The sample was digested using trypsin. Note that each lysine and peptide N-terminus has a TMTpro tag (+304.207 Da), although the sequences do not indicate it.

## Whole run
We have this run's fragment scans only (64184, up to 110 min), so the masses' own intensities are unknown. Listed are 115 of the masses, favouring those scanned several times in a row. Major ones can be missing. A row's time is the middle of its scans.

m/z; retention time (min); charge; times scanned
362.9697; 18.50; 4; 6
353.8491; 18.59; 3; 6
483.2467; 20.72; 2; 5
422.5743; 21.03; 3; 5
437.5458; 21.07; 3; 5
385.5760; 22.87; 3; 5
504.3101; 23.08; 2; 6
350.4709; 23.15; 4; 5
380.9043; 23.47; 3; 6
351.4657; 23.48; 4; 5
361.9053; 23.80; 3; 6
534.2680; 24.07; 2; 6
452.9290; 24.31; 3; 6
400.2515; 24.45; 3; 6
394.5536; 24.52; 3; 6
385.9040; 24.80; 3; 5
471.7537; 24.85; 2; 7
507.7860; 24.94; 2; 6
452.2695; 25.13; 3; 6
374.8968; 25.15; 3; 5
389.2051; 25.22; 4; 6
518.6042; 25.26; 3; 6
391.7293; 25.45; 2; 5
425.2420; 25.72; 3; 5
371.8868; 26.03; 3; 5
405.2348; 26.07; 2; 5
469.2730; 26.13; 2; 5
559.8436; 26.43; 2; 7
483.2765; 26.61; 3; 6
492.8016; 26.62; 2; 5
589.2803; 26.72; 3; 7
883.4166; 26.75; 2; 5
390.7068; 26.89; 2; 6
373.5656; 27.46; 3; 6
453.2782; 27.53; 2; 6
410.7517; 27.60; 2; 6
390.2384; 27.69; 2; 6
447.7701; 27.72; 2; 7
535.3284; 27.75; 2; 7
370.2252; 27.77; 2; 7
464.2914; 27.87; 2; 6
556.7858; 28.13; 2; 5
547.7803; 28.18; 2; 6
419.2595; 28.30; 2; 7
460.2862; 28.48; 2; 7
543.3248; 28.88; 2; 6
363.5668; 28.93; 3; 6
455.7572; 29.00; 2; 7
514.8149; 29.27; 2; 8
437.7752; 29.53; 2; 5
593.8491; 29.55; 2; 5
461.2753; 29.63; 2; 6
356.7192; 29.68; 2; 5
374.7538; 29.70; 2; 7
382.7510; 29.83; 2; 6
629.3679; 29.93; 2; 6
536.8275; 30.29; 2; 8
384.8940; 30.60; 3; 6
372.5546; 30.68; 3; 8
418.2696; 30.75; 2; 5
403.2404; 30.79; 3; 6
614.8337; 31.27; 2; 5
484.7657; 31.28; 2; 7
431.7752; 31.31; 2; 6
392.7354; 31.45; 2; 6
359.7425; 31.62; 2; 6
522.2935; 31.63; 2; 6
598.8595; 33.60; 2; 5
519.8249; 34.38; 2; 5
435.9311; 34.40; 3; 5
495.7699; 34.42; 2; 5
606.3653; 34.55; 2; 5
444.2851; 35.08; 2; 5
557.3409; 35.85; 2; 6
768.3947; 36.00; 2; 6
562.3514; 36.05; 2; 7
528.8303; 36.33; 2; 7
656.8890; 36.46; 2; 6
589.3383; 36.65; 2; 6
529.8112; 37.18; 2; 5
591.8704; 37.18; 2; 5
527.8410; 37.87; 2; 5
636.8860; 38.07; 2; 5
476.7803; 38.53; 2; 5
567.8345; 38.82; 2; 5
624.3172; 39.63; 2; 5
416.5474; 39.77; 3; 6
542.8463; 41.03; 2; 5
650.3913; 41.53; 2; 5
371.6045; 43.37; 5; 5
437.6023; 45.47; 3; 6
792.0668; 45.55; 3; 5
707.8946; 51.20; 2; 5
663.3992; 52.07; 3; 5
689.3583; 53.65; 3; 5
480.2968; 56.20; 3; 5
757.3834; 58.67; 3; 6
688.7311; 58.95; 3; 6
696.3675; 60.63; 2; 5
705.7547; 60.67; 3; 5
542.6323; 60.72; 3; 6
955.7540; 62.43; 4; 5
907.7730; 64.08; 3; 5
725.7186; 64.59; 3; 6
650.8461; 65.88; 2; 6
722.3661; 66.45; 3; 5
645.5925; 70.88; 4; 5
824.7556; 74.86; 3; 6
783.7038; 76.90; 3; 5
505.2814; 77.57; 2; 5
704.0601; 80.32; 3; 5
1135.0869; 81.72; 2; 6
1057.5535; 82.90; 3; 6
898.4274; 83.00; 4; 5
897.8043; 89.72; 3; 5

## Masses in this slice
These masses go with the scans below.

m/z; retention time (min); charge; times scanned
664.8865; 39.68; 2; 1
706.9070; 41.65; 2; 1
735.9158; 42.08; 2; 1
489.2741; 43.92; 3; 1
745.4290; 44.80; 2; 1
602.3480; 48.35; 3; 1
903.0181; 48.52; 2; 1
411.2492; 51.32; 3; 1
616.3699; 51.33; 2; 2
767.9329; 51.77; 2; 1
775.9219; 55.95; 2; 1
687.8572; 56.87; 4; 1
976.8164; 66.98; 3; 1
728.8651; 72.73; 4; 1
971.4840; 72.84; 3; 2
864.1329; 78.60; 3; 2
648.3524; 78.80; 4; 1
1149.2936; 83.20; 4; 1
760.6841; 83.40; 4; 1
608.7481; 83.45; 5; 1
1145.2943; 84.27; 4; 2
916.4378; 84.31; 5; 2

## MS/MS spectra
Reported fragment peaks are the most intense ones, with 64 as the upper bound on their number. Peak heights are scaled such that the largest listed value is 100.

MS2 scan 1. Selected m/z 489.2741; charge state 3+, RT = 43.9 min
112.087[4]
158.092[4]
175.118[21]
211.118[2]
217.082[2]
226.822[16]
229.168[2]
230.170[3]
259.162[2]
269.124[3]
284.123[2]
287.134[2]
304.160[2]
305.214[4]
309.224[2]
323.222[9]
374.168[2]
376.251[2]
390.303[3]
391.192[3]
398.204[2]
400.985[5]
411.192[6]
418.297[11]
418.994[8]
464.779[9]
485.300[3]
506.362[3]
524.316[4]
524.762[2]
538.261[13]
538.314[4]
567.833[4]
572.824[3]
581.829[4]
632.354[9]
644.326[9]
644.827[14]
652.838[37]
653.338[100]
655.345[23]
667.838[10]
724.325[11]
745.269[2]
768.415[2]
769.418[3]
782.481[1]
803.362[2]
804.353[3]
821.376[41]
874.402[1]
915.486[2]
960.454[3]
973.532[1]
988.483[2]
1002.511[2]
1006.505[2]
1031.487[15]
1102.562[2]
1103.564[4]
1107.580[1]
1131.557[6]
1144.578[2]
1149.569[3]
Fragment ions: {"175.12": "y1", "304.16": "y2", "391.19": "y3", "538.26": "y4", "724.33": "y6", "821.38": "y7", "411.19": "y7(2+)", "524.76": "y9(2+)", "418.30": "b1", "323.22": "b3(2+)", "464.78": "b6(2+)", "538.31": "b7(2+)", "581.83": "b8(2+)", "158.09": "y1-NH3", "287.13": "y2-NH3", "374.17": "y3-NH3", "803.36": "y7-H2O", "804.35": "y7-NH3", "960.45": "y8-NH3", "1031.49": "y9-NH3", "782.48": "b5-NH3", "572.82": "b8-H2O(2+)", "390.30": "a1", "284.12": "internal-PGE", "112.09": "imm R-NH3", "305.21": "tag ion"}
Ranking:
#1 IARPGEFSER (confident)

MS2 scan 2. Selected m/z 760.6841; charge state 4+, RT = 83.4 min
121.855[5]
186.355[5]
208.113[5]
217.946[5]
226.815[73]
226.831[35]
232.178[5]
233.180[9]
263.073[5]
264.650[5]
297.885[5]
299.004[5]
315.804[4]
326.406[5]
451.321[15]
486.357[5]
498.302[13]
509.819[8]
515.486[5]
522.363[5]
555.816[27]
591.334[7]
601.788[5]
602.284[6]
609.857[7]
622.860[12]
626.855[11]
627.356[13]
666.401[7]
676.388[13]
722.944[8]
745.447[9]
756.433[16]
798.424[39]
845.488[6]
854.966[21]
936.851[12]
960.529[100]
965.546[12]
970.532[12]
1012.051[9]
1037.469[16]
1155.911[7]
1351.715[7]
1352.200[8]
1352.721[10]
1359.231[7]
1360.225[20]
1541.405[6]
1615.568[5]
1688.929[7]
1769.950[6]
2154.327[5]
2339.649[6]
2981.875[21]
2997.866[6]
Fragment ions: {"509.82": "y6(2+)", "609.86": "y8(2+)", "666.40": "y9(2+)", "722.94": "y10(2+)", "1688.93": "y12", "965.55": "y15(2+)", "498.30": "b3(2+)", "555.82": "b4(2+)", "591.33": "b5(2+)", "626.86": "b6(2+)", "676.39": "b7(2+)", "798.42": "b9(2+)", "854.97": "b10(2+)", "756.43": "prec-NH3(4+)", "745.45": "internal-SQPK", "627.36": "b6(2+) 13C"}
Ranking:
#1 KEEDAAVEDLLAEVSQPKR (confident)

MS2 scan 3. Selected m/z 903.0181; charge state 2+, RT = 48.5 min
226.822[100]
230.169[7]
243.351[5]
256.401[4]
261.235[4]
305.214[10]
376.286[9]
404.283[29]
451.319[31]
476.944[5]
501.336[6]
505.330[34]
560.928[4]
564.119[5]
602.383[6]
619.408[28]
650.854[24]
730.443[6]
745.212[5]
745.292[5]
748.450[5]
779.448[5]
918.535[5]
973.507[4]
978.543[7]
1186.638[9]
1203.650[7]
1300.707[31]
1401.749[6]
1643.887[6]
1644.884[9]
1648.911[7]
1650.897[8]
Fragment ions: {"451.32": "y1", "619.41": "y3", "748.45": "y4", "978.54": "y6", "1203.65": "y8", "1300.71": "y9", "650.85": "y9(2+)", "1401.75": "y10", "404.28": "b1", "505.33": "b2", "602.38": "b3", "1186.64": "b8", "730.44": "y4-H2O", "376.29": "a1", "305.21": "tag ion"}
Ranking:
#1 VTPPQTEEPAK (confident)

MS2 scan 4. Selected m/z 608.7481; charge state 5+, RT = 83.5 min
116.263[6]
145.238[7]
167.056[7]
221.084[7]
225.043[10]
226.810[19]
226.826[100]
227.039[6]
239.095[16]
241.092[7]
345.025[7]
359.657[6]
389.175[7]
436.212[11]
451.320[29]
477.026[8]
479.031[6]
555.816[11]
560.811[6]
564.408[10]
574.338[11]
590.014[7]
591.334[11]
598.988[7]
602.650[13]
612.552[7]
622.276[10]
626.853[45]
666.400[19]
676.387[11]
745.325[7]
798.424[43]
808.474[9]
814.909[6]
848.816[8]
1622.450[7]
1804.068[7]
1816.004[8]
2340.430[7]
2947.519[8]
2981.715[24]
The same neutral mass as scan 2, at another charge and at about the same time. Shared peaks include scan 2's b4(2+), b5(2+), b6(2+), b7(2+), b9(2+) and y9(2+).
Fragment ions: {"574.34": "y7(2+)", "666.40": "y9(2+)", "555.82": "b4(2+)", "591.33": "b5(2+)", "626.85": "b6(2+)", "676.39": "b7(2+)", "798.42": "b9(2+)"}
Ranking:
#1 KEEDAAVEDLLAEVSQPKR (fairly confident)

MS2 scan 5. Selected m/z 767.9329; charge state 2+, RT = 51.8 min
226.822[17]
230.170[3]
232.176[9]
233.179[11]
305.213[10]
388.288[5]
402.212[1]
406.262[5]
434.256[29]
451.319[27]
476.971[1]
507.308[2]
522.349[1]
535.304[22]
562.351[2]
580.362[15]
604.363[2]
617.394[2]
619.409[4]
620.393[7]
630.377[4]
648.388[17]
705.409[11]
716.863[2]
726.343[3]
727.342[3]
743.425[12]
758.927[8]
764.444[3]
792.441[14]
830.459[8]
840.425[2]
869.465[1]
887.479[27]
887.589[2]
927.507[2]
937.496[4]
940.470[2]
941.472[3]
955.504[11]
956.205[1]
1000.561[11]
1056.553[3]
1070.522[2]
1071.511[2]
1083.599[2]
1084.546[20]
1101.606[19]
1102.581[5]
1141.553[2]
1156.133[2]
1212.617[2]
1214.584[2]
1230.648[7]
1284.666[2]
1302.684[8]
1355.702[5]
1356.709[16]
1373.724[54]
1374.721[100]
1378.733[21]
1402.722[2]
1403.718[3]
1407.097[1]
Fragment ions: {"451.32": "y1", "580.36": "y2", "743.43": "y3", "830.46": "y4", "887.48": "y5", "1000.56": "y6", "1101.61": "y7", "434.26": "b1", "535.30": "b2", "648.39": "b3", "705.41": "b4", "792.44": "b5", "955.50": "b6", "1084.55": "b7", "562.35": "y2-H2O", "869.47": "y5-H2O", "1083.60": "y7-H2O", "630.38": "b3-H2O", "937.50": "b6-H2O", "406.26": "a1", "507.31": "a2", "620.39": "a3", "764.44": "a5", "927.51": "a6", "1056.55": "a7", "758.93": "prec-H2O(2+)", "305.21": "tag ion"}
Ranking:
#1 ETLGSYEK (confident)

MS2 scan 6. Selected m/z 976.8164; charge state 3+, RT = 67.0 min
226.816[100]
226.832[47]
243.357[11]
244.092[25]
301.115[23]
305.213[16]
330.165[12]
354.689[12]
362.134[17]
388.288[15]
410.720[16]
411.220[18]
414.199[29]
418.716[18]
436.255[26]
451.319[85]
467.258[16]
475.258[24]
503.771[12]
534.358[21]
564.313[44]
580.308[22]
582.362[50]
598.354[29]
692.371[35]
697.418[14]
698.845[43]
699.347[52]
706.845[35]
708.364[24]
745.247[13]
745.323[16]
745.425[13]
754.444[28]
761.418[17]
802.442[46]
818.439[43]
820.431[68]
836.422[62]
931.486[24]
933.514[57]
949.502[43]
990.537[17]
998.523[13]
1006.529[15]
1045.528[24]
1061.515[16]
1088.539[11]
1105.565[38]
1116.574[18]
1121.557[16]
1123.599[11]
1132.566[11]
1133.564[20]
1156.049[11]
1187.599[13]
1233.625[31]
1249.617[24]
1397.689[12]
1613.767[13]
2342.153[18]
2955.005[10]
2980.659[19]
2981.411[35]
Fragment ions: {"451.32": "y1", "582.36": "y2", "745.43": "y3", "802.44": "y4", "931.49": "y5", "1045.53": "y6", "1116.57": "y7", "1187.60": "y8", "580.31": "b2", "708.36": "b3", "836.42": "b4", "949.50": "b5", "1006.53": "b6", "1121.56": "b7", "1249.62": "b8", "301.12": "internal-GDQ", "330.17": "internal-SEL", "414.20": "internal-QLGD", "305.21": "tag ion"}
Ranking:
#1 M(+15.99)QQQLGDQYSELAANEGYMK (confident)

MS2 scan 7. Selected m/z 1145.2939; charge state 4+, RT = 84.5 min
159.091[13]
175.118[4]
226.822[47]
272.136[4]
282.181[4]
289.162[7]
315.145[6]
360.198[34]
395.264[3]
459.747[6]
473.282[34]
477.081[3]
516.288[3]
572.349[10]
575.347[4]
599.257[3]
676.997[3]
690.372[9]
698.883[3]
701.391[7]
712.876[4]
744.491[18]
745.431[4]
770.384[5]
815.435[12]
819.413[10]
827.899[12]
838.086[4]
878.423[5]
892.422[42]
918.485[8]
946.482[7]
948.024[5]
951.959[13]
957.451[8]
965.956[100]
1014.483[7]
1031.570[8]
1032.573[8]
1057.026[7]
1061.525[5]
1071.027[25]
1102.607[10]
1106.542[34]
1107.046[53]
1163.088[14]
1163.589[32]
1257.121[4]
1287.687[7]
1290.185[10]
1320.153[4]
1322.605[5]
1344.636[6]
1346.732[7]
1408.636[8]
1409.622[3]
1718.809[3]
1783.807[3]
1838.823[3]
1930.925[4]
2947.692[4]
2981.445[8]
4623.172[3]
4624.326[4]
Fragment ions: {"175.12": "y1", "289.16": "y2", "360.20": "y3", "473.28": "y4", "572.35": "y5", "701.39": "y6", "815.44": "y7", "946.48": "y8", "1408.64": "y12", "1838.82": "y17", "575.35": "b3", "690.37": "b4", "819.41": "b5", "918.49": "b6", "1031.57": "b7", "1102.61": "b8", "1287.69": "b10", "712.88": "b11(2+)", "770.38": "b12(2+)", "827.90": "b13(2+)", "892.42": "b14(2+)", "1930.93": "b15", "965.96": "b15(2+)", "1014.48": "b16(2+)", "1071.03": "b17(2+)", "1106.54": "b18(2+)", "1163.09": "b19(2+)", "1320.15": "b21(2+)", "272.14": "y2-NH3", "1344.64": "y12-CH4SO", "957.45": "b15-NH3(2+)", "282.18": "internal-PLA", "315.15": "internal-WQ", "395.26": "internal-PLAI", "159.09": "imm W", "1032.57": "b7 13C", "1107.05": "b18(2+) 13C", "1163.59": "b19(2+) 13C"}
Ranking:
#1 QAADEVLAGQHDDEFPLAIWQTGSGTQSNM(+15.99)NMNEVLANR (fairly confident)
#2 QAADEVLAGQHDDEFPLAIWQTGSGTQSNMNM(+15.99)NEVLANR (doubtful)

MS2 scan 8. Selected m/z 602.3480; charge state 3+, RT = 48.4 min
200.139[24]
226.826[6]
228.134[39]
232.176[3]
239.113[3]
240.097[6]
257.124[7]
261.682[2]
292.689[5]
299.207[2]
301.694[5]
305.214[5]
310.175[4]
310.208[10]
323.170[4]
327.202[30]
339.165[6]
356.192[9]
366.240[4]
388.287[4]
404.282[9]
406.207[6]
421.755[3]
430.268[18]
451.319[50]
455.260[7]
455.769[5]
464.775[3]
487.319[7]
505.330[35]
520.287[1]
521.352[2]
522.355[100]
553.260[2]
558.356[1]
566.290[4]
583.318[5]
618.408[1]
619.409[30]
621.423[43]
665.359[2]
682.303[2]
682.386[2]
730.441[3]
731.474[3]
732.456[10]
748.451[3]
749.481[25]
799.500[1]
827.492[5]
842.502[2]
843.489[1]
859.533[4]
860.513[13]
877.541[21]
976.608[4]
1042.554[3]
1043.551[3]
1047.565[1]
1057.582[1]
Same neutral mass as scan 3, at another charge and at about the same time. Recurring here: that scan's b1, b2, y1, y3 and y4.
Fragment ions: {"451.32": "y1", "522.36": "y2", "261.68": "y2(2+)", "619.41": "y3", "310.21": "y3(2+)", "748.45": "y4", "404.28": "b1", "505.33": "b2", "827.49": "b5", "1057.58": "b7", "301.69": "y3-NH3(2+)", "730.44": "y4-H2O", "487.32": "b2-H2O", "799.50": "a5", "323.17": "internal-PPQ", "553.26": "internal-PPQTE", "682.30": "internal-PPQTEE", "305.21": "tag ion"}
Ranking:
#1 VTPPQTEEPAK (confident)

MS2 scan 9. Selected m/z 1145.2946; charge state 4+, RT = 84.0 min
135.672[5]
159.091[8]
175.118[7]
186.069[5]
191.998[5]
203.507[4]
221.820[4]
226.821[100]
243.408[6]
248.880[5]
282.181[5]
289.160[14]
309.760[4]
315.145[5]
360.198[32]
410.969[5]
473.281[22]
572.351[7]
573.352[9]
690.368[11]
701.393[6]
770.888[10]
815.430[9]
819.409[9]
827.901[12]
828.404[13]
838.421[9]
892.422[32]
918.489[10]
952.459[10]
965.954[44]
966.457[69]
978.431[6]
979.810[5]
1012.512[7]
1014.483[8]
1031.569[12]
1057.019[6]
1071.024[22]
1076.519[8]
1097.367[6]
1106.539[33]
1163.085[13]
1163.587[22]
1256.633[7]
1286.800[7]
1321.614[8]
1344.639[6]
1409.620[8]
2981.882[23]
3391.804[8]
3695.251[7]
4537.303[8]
Same precursor as scan 7. A modification may sit on another residue here, which would move the fragments between the two sites. Shared peaks include scan 7's b19(2+), y1, y2, y3, y4, y5, y6 and y7.
Fragment ions: {"175.12": "y1", "289.16": "y2", "360.20": "y3", "473.28": "y4", "572.35": "y5", "701.39": "y6", "815.43": "y7", "1076.52": "y9", "690.37": "b4", "819.41": "b5", "918.49": "b6", "1031.57": "b7", "827.90": "b13(2+)", "892.42": "b14(2+)", "965.95": "b15(2+)", "1014.48": "b16(2+)", "1071.02": "b17(2+)", "1106.54": "b18(2+)", "1163.09": "b19(2+)", "1012.51": "y9-CH4SO", "282.18": "internal-PLA", "315.15": "internal-WQ", "159.09": "imm W", "828.40": "b13(2+) 13C", "966.46": "b15(2+) 13C", "1163.59": "b19(2+) 13C"}
Ranking:
#1 QAADEVLAGQHDDEFPLAIWQTGSGTQSNMNM(+15.99)NEVLANR (fairly confident)
#2 QAADEVLAGQHDDEFPLAIWQTGSGTQSNM(+15.99)NMNEVLANR (doubtful)

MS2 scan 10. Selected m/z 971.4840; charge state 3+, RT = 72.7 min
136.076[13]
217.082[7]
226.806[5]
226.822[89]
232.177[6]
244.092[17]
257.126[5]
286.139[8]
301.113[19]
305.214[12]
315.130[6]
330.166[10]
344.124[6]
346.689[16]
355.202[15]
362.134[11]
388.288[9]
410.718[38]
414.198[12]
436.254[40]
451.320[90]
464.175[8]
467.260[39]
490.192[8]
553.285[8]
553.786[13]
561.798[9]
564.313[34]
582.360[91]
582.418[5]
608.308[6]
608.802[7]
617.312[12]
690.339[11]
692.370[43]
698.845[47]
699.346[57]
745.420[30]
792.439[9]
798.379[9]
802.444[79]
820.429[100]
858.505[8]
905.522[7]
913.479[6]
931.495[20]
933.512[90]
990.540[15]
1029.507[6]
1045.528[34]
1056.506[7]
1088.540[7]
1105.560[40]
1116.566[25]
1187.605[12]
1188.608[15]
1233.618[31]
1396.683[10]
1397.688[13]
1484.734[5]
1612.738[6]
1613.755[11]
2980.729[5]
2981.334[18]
Compared with scan 6, this peptide measures about 16.00 Da lighter. The peaks in common include that scan's y1, y2, y3, y4, y5, y6, y7 and y8. Moved by the same mass: that scan's b2 to 564.31, b3 to 692.37, b4 to 820.43, b5 to 933.51, b6 to 990.54.
Fragment ions: {"451.32": "y1", "582.36": "y2", "745.42": "y3", "802.44": "y4", "931.50": "y5", "1045.53": "y6", "1116.57": "y7", "1187.61": "y8", "436.25": "b1", "564.31": "b2", "692.37": "b3", "820.43": "b4", "933.51": "b5", "990.54": "b6", "1105.56": "b7", "1233.62": "b8", "1396.68": "b9", "913.48": "y5-H2O", "1088.54": "b7-NH3", "792.44": "a4", "905.52": "a5", "217.08": "internal-SE", "244.09": "internal-DQ", "257.13": "internal-QQ", "286.14": "internal-LGD", "301.11": "internal-GDQ", "315.13": "internal-ANE", "330.17": "internal-SEL", "414.20": "internal-QLGD", "464.18": "internal-GDQY", "136.08": "imm Y", "305.21": "tag ion", "1188.61": "y8 13C", "1397.69": "b9 13C"}
Ranking:
#1 MQQQLGDQYSELAANEGYMK (confident)

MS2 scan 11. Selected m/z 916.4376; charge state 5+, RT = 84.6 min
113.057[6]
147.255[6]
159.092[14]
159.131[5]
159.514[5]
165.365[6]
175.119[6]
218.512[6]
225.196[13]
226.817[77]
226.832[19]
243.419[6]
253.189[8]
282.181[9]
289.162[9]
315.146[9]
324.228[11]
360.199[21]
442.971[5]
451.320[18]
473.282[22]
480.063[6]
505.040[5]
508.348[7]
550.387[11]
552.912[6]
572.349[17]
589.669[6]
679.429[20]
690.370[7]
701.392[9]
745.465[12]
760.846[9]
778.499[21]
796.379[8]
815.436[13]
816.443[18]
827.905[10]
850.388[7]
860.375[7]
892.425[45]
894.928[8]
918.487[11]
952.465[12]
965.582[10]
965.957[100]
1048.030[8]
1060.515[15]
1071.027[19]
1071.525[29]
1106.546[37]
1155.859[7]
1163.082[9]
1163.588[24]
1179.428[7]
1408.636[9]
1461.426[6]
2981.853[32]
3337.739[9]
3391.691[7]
Same neutral mass as scan 9, at another charge. A modification may sit on another residue here, which would move the fragments between the two sites. The peaks in common include scan 9's b19(2+), y1, y2, y3, y4, y5, y6 and y7.
Fragment ions: {"175.12": "y1", "289.16": "y2", "360.20": "y3", "473.28": "y4", "572.35": "y5", "701.39": "y6", "815.44": "y7", "1060.52": "y9", "1408.64": "y12", "690.37": "b4", "918.49": "b6", "827.91": "b13(2+)", "892.43": "b14(2+)", "965.96": "b15(2+)", "1071.03": "b17(2+)", "1106.55": "b18(2+)", "1163.08": "b19(2+)", "282.18": "internal-PLA", "315.15": "internal-WQ", "159.09": "imm W", "1071.53": "b17(2+) 13C", "1163.59": "b19(2+) 13C"}
Ranking:
#1 QAADEVLAGQHDDEFPLAIWQTGSGTQSNM(+15.99)NMNEVLANR (fairly confident)

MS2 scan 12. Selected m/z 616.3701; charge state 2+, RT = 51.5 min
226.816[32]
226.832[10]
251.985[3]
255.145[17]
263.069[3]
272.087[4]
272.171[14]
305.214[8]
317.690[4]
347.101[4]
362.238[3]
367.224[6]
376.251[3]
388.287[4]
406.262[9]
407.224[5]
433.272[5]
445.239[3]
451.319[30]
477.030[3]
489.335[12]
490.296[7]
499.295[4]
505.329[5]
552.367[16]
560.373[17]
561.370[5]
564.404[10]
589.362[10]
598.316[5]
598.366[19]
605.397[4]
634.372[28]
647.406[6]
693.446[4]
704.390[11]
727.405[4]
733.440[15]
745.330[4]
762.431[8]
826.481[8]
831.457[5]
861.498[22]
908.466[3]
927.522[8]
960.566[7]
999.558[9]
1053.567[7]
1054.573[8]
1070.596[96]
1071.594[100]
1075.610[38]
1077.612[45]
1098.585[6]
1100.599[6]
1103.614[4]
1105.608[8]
Fragment ions: {"272.17": "y2", "499.30": "y4", "598.37": "y5", "727.41": "y6", "826.48": "y7", "406.26": "b1", "505.33": "b2", "634.37": "b3", "733.44": "b4", "861.50": "b5", "960.57": "b6", "255.15": "y2-NH3", "305.21": "tag ion"}
Ranking:
#1 TVEVQVPR (confident)

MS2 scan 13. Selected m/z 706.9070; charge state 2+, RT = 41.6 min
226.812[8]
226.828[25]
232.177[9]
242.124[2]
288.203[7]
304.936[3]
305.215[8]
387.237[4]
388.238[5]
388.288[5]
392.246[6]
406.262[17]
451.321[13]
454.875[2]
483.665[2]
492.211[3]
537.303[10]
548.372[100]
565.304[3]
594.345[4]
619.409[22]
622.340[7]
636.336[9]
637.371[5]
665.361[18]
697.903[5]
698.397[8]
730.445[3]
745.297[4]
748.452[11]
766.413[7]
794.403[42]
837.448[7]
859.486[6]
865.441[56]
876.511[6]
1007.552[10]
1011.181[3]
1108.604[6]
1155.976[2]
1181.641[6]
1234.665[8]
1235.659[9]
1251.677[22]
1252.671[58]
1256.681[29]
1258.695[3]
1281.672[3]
Fragment ions: {"451.32": "y1", "548.37": "y2", "619.41": "y3", "748.45": "y4", "876.51": "y5", "1007.55": "y6", "406.26": "b1", "537.30": "b2", "665.36": "b3", "794.40": "b4", "865.44": "b5", "730.45": "y4-H2O", "859.49": "y5-NH3", "637.37": "a3", "766.41": "a4", "837.45": "a5", "697.90": "prec-H2O(2+)", "698.40": "prec-NH3(2+)", "305.22": "tag ion"}
Ranking:
#1 TMQEAPK (confident)

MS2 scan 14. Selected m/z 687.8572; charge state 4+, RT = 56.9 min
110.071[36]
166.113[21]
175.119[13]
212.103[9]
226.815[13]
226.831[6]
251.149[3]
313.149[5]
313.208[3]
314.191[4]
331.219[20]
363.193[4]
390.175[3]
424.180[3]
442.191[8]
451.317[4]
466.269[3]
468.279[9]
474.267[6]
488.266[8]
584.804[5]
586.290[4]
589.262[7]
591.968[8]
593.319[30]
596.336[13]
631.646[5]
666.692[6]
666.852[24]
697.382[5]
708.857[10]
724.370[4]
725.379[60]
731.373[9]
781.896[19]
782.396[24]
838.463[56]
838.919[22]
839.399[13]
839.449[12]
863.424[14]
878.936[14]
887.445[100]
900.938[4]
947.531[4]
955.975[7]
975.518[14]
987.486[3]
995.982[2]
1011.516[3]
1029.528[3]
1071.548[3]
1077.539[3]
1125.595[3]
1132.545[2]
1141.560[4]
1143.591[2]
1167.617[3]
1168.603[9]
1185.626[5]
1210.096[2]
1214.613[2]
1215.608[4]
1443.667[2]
Fragment ions: {"175.12": "y1", "331.22": "y2", "166.11": "y2(2+)", "1185.63": "y11", "593.32": "y11(2+)", "666.85": "y12(2+)", "731.37": "y13(2+)", "781.90": "y14(2+)", "838.92": "y15(2+)", "887.45": "y16(2+)", "591.97": "y16(3+)", "955.98": "y17(2+)", "468.28": "b1", "596.34": "b2", "725.38": "b3", "838.46": "b4", "975.52": "b5", "488.27": "b5(2+)", "708.86": "b9(2+)", "782.40": "b10(2+)", "995.98": "b15(2+)", "313.21": "y2-H2O", "314.19": "y2-NH3", "1071.55": "y10-NH3", "1167.62": "y11-H2O", "878.94": "y16-NH3(2+)", "1132.55": "y20-NH3(2+)", "1168.60": "b7-H2O", "584.80": "b7-H2O(2+)", "900.94": "b13-H2O(2+)", "987.49": "b15-NH3(2+)", "697.38": "a3", "947.53": "a5", "212.10": "internal-PN", "251.15": "internal-LH", "313.15": "internal-PNT", "442.19": "internal-PNTE", "589.26": "internal-PNTEF", "110.07": "imm H"}
Ranking:
#1 YQELHPNTEFPGTATIQADRR (confident)

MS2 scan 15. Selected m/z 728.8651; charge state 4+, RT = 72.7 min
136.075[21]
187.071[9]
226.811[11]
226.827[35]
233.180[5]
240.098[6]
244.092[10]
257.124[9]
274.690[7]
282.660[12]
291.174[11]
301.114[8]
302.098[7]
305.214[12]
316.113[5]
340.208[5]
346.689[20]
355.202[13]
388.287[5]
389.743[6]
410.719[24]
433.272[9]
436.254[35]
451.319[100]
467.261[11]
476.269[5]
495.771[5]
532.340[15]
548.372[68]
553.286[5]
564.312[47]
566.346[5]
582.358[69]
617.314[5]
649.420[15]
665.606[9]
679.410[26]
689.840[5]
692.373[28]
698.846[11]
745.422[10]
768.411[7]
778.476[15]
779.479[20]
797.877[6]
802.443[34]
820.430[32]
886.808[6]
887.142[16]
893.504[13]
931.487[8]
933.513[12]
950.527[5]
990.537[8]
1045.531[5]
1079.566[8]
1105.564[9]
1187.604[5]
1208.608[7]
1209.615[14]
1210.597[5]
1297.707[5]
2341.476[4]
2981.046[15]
The same neutral mass as scan 10, in a different charge state and at about the same time. The peaks in common include that scan's b7, y1, y2, y3, y4, y5, y6 and y8.
Fragment ions: {"451.32": "y1", "582.36": "y2", "745.42": "y3", "802.44": "y4", "931.49": "y5", "1045.53": "y6", "1187.60": "y8", "436.25": "b1", "564.31": "b2", "692.37": "b3", "820.43": "b4", "933.51": "b5", "990.54": "b6", "1105.56": "b7", "187.07": "internal-EG", "244.09": "internal-DQ", "257.12": "internal-QQ", "301.11": "internal-GDQ", "136.08": "imm Y", "305.21": "tag ion"}
Ranking:
#1 MQQQLGDQYSELAANEGYMK (confident)
Further peaks fit a co-eluting peptide: QVFVDGEEVNLTPK (3+), giving b2 532.34, y2 548.37, y3 649.42, b3 679.41, b4 778.48, b5 893.50, b6 950.53, b7 1079.57, b8 1208.61

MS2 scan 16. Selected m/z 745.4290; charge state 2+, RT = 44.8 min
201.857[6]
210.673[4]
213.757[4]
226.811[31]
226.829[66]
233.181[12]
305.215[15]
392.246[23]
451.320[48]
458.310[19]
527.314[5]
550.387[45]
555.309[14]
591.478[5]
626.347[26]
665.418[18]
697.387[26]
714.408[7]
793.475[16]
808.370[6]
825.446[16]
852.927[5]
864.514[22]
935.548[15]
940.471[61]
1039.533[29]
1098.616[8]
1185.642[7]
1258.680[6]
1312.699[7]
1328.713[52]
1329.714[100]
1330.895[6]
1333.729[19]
Fragment ions: {"451.32": "y1", "550.39": "y2", "665.42": "y3", "793.48": "y4", "864.51": "y5", "935.55": "y6", "1098.62": "y7", "392.25": "b1", "555.31": "b2", "626.35": "b3", "697.39": "b4", "825.45": "b5", "940.47": "b6", "1039.53": "b7", "527.31": "a2", "305.22": "tag ion"}
Ranking:
#1 SYAAQDVK (confident)

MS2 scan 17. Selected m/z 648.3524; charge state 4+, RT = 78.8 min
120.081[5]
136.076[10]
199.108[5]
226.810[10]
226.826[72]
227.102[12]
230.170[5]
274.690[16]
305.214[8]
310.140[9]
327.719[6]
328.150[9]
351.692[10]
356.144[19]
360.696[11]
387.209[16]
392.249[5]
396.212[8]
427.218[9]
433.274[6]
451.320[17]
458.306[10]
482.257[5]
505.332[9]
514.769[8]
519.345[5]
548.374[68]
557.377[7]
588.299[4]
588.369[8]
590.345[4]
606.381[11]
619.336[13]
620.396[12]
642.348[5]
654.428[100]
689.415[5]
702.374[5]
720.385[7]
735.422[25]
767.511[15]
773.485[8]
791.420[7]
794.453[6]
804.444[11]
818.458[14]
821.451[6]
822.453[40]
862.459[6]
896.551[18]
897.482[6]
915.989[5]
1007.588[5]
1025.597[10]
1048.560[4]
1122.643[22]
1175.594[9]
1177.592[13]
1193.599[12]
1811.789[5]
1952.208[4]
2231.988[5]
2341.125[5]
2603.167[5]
Fragment ions: {"451.32": "y1", "548.37": "y2", "274.69": "y2(2+)", "433.27": "b1", "619.34": "b3", "720.39": "b4", "791.42": "b5", "862.46": "b6", "1193.60": "b9", "702.37": "b4-H2O", "1175.59": "b9-H2O", "310.14": "internal-TEP-H2O", "328.15": "internal-TEP", "427.22": "internal-PTEV", "120.08": "imm F", "136.08": "imm Y", "305.21": "tag ion"}
Ranking:
#1 QADTAATTEPTEVFYLPK (fairly confident)
Further peaks fit a co-eluting peptide: SLTESPEEIPVALVR (3+), giving y4 458.31, b2 505.33, y5 557.38, b3 606.38, y6 654.43, b4 735.42, y7 767.51, b5 822.45, y8 896.55, y9 1025.60, b8 1177.59

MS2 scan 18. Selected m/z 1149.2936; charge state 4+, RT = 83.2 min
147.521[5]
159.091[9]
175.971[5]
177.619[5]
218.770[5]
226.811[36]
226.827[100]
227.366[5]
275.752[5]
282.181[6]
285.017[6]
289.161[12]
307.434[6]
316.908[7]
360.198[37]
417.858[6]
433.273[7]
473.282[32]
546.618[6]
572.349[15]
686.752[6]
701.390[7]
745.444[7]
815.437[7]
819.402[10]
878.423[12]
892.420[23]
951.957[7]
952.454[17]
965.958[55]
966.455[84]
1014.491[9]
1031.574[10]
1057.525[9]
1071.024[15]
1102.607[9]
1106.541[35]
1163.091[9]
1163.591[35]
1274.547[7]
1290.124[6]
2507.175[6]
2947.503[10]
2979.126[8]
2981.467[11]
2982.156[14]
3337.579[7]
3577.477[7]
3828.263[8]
Relative to scan 11, the neutral mass is about 15.99 Da heavier. Recurring here: scan 11's b18(2+), b19(2+), y2, y3, y4, y5, y6 and y7.
Fragment ions: {"289.16": "y2", "360.20": "y3", "473.28": "y4", "572.35": "y5", "701.39": "y6", "815.44": "y7", "433.27": "b1", "1031.57": "b7", "1102.61": "b8", "892.42": "b14(2+)", "965.96": "b15(2+)", "1014.49": "b16(2+)", "1071.02": "b17(2+)", "1106.54": "b18(2+)", "1163.09": "b19(2+)", "282.18": "internal-PLA", "159.09": "imm W", "966.46": "b15(2+) 13C"}
Ranking:
#1 QAADEVLAGQHDDEFPLAIWQTGSGTQSNM(+15.99)NM(+15.99)NEVLANR (fairly confident)

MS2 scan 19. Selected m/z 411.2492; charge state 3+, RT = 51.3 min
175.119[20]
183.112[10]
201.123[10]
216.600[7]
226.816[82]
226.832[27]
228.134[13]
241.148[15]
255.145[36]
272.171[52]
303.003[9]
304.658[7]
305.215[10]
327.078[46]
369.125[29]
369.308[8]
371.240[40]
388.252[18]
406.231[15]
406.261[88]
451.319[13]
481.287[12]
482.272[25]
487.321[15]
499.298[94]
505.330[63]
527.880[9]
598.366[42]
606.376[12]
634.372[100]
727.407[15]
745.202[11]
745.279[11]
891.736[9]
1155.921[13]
Same neutral mass as scan 12, at another charge and at about the same time. Shared peaks include that scan's b1, b2, b3, y2, y4, y5 and y6.
Fragment ions: {"175.12": "y1", "272.17": "y2", "371.24": "y3", "499.30": "y4", "598.37": "y5", "727.41": "y6", "406.26": "b1", "505.33": "b2", "634.37": "b3", "255.15": "y2-NH3", "481.29": "y4-H2O", "482.27": "y4-NH3", "487.32": "b2-H2O", "606.38": "a3", "228.13": "internal-VQ", "305.22": "tag ion"}
Ranking:
#1 TVEVQVPR (confident)

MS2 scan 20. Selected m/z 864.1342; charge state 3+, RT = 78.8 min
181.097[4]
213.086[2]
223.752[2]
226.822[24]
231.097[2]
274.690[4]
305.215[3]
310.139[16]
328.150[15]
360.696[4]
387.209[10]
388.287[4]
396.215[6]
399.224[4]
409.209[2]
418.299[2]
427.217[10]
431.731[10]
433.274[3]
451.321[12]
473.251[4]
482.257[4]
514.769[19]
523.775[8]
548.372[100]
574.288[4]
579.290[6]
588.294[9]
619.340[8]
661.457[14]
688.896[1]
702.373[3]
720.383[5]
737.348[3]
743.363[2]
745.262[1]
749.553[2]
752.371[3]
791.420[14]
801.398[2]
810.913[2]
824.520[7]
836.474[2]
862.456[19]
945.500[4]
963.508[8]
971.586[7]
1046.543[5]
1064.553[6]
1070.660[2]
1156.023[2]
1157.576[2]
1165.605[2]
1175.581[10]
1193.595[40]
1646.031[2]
Same neutral mass as scan 17, in a different charge state and at about the same time. Recurring here: that scan's b3, b4, b5, b6, b9, y1, y2 and y2(2+).
Fragment ions: {"451.32": "y1", "548.37": "y2", "274.69": "y2(2+)", "661.46": "y3", "824.52": "y4", "971.59": "y5", "1070.66": "y6", "433.27": "b1", "619.34": "b3", "720.38": "b4", "791.42": "b5", "862.46": "b6", "963.51": "b7", "1064.55": "b8", "1193.60": "b9", "702.37": "b4-H2O", "945.50": "b7-H2O", "1046.54": "b8-H2O", "1175.58": "b9-H2O", "1165.61": "a9", "213.09": "internal-TE-H2O", "231.10": "internal-TE", "310.14": "internal-TEP-H2O", "328.15": "internal-TEP", "427.22": "internal-PTEV", "574.29": "internal-PTEVF", "737.35": "internal-PTEVFY", "305.22": "tag ion"}
Ranking:
#1 QADTAATTEPTEVFYLPK (confident)

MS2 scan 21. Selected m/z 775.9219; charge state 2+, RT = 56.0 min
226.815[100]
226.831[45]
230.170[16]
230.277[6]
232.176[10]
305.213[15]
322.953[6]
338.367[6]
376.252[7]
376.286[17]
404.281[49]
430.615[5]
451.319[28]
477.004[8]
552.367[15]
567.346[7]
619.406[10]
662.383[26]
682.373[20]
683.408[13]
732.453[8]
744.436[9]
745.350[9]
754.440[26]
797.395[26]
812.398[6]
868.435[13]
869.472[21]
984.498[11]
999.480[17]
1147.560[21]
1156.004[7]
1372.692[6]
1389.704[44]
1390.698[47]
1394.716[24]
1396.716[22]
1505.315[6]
Fragment ions: {"451.32": "y1", "552.37": "y2", "683.41": "y3", "754.44": "y4", "869.47": "y5", "984.50": "y6", "1147.56": "y7", "404.28": "b1", "567.35": "b2", "682.37": "b3", "797.40": "b4", "868.44": "b5", "999.48": "b6", "376.29": "a1", "305.21": "tag ion"}
Ranking:
#1 VYDDAMTK (confident)

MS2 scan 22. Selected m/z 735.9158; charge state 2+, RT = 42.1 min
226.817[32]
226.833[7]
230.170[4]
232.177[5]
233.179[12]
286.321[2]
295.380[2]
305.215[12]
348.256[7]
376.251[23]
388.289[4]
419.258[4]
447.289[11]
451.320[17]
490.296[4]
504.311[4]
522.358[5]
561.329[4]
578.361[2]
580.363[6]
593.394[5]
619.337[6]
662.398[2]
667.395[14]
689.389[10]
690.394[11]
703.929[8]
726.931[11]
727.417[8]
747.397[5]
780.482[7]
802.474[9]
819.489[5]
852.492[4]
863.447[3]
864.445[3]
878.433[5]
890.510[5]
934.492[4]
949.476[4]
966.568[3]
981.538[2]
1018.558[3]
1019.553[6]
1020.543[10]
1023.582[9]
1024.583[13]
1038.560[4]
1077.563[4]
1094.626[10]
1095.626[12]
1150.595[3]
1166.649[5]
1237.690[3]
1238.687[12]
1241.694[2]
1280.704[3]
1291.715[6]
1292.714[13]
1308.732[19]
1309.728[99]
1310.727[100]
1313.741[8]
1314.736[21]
Fragment ions: {"451.32": "y1", "522.36": "y2", "593.39": "y3", "852.49": "y5", "981.54": "y6", "419.26": "b1", "490.30": "b2", "619.34": "b3", "747.40": "b4", "878.43": "b5", "949.48": "b6", "305.22": "tag ion"}
Ranking:
#1 NAEQMAAK (fairly confident)
Further peaks fit a co-eluting peptide: AAGGQLSEK (2+), giving b2 447.29, b3 504.31, b4 561.33, y2 580.36, y3 667.40, b5 689.39, y4 780.48, b6 802.47

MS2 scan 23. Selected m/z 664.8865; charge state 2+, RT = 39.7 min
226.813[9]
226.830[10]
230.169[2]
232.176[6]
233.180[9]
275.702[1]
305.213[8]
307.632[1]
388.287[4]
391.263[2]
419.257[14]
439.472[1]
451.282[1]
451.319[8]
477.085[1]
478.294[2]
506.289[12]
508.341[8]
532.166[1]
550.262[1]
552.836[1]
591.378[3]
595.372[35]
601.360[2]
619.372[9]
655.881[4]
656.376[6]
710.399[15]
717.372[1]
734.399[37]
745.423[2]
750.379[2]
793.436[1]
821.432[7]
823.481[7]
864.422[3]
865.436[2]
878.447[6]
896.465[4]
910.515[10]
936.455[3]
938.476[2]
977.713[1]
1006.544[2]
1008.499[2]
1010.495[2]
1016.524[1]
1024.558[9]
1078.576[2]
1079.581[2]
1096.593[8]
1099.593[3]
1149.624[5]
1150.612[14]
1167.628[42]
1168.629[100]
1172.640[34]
Fragment ions: {"451.32": "y1", "508.34": "y2", "595.37": "y3", "710.40": "y4", "823.48": "y5", "910.52": "y6", "419.26": "b1", "506.29": "b2", "619.37": "b3", "734.40": "b4", "821.43": "b5", "878.45": "b6", "601.36": "b3-H2O", "717.37": "b4-NH3", "391.26": "a1", "478.29": "a2", "591.38": "a3", "793.44": "a5", "655.88": "prec-H2O(2+)", "656.38": "prec-NH3(2+)", "305.21": "tag ion"}
Ranking:
#1 NSLDSGK (confident)

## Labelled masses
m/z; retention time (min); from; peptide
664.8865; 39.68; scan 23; NSLDSGK
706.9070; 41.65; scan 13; TMQEAPK
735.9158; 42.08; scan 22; NAEQMAAK
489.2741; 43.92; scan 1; IARPGEFSER
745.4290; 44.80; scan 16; SYAAQDVK
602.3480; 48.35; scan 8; VTPPQTEEPAK
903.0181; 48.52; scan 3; VTPPQTEEPAK
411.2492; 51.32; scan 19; TVEVQVPR
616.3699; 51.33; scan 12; TVEVQVPR
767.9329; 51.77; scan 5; ETLGSYEK
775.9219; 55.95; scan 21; VYDDAMTK
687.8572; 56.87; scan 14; YQELHPNTEFPGTATIQADRR
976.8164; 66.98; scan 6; M(+15.99)QQQLGDQYSELAANEGYMK
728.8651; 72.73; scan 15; MQQQLGDQYSELAANEGYMK
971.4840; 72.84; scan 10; MQQQLGDQYSELAANEGYMK
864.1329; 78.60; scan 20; QADTAATTEPTEVFYLPK
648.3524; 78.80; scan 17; QADTAATTEPTEVFYLPK
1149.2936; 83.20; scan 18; QAADEVLAGQHDDEFPLAIWQTGSGTQSNM(+15.99)NM(+15.99)NEVLANR
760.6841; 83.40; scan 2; KEEDAAVEDLLAEVSQPKR
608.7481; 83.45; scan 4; KEEDAAVEDLLAEVSQPKR
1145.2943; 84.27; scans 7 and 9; QAADEVLAGQHDDEFPLAIWQTGSGTQSNM(+15.99)NMNEVLANR (site uncertain)
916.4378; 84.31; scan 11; QAADEVLAGQHDDEFPLAIWQTGSGTQSNM(+15.99)NMNEVLANR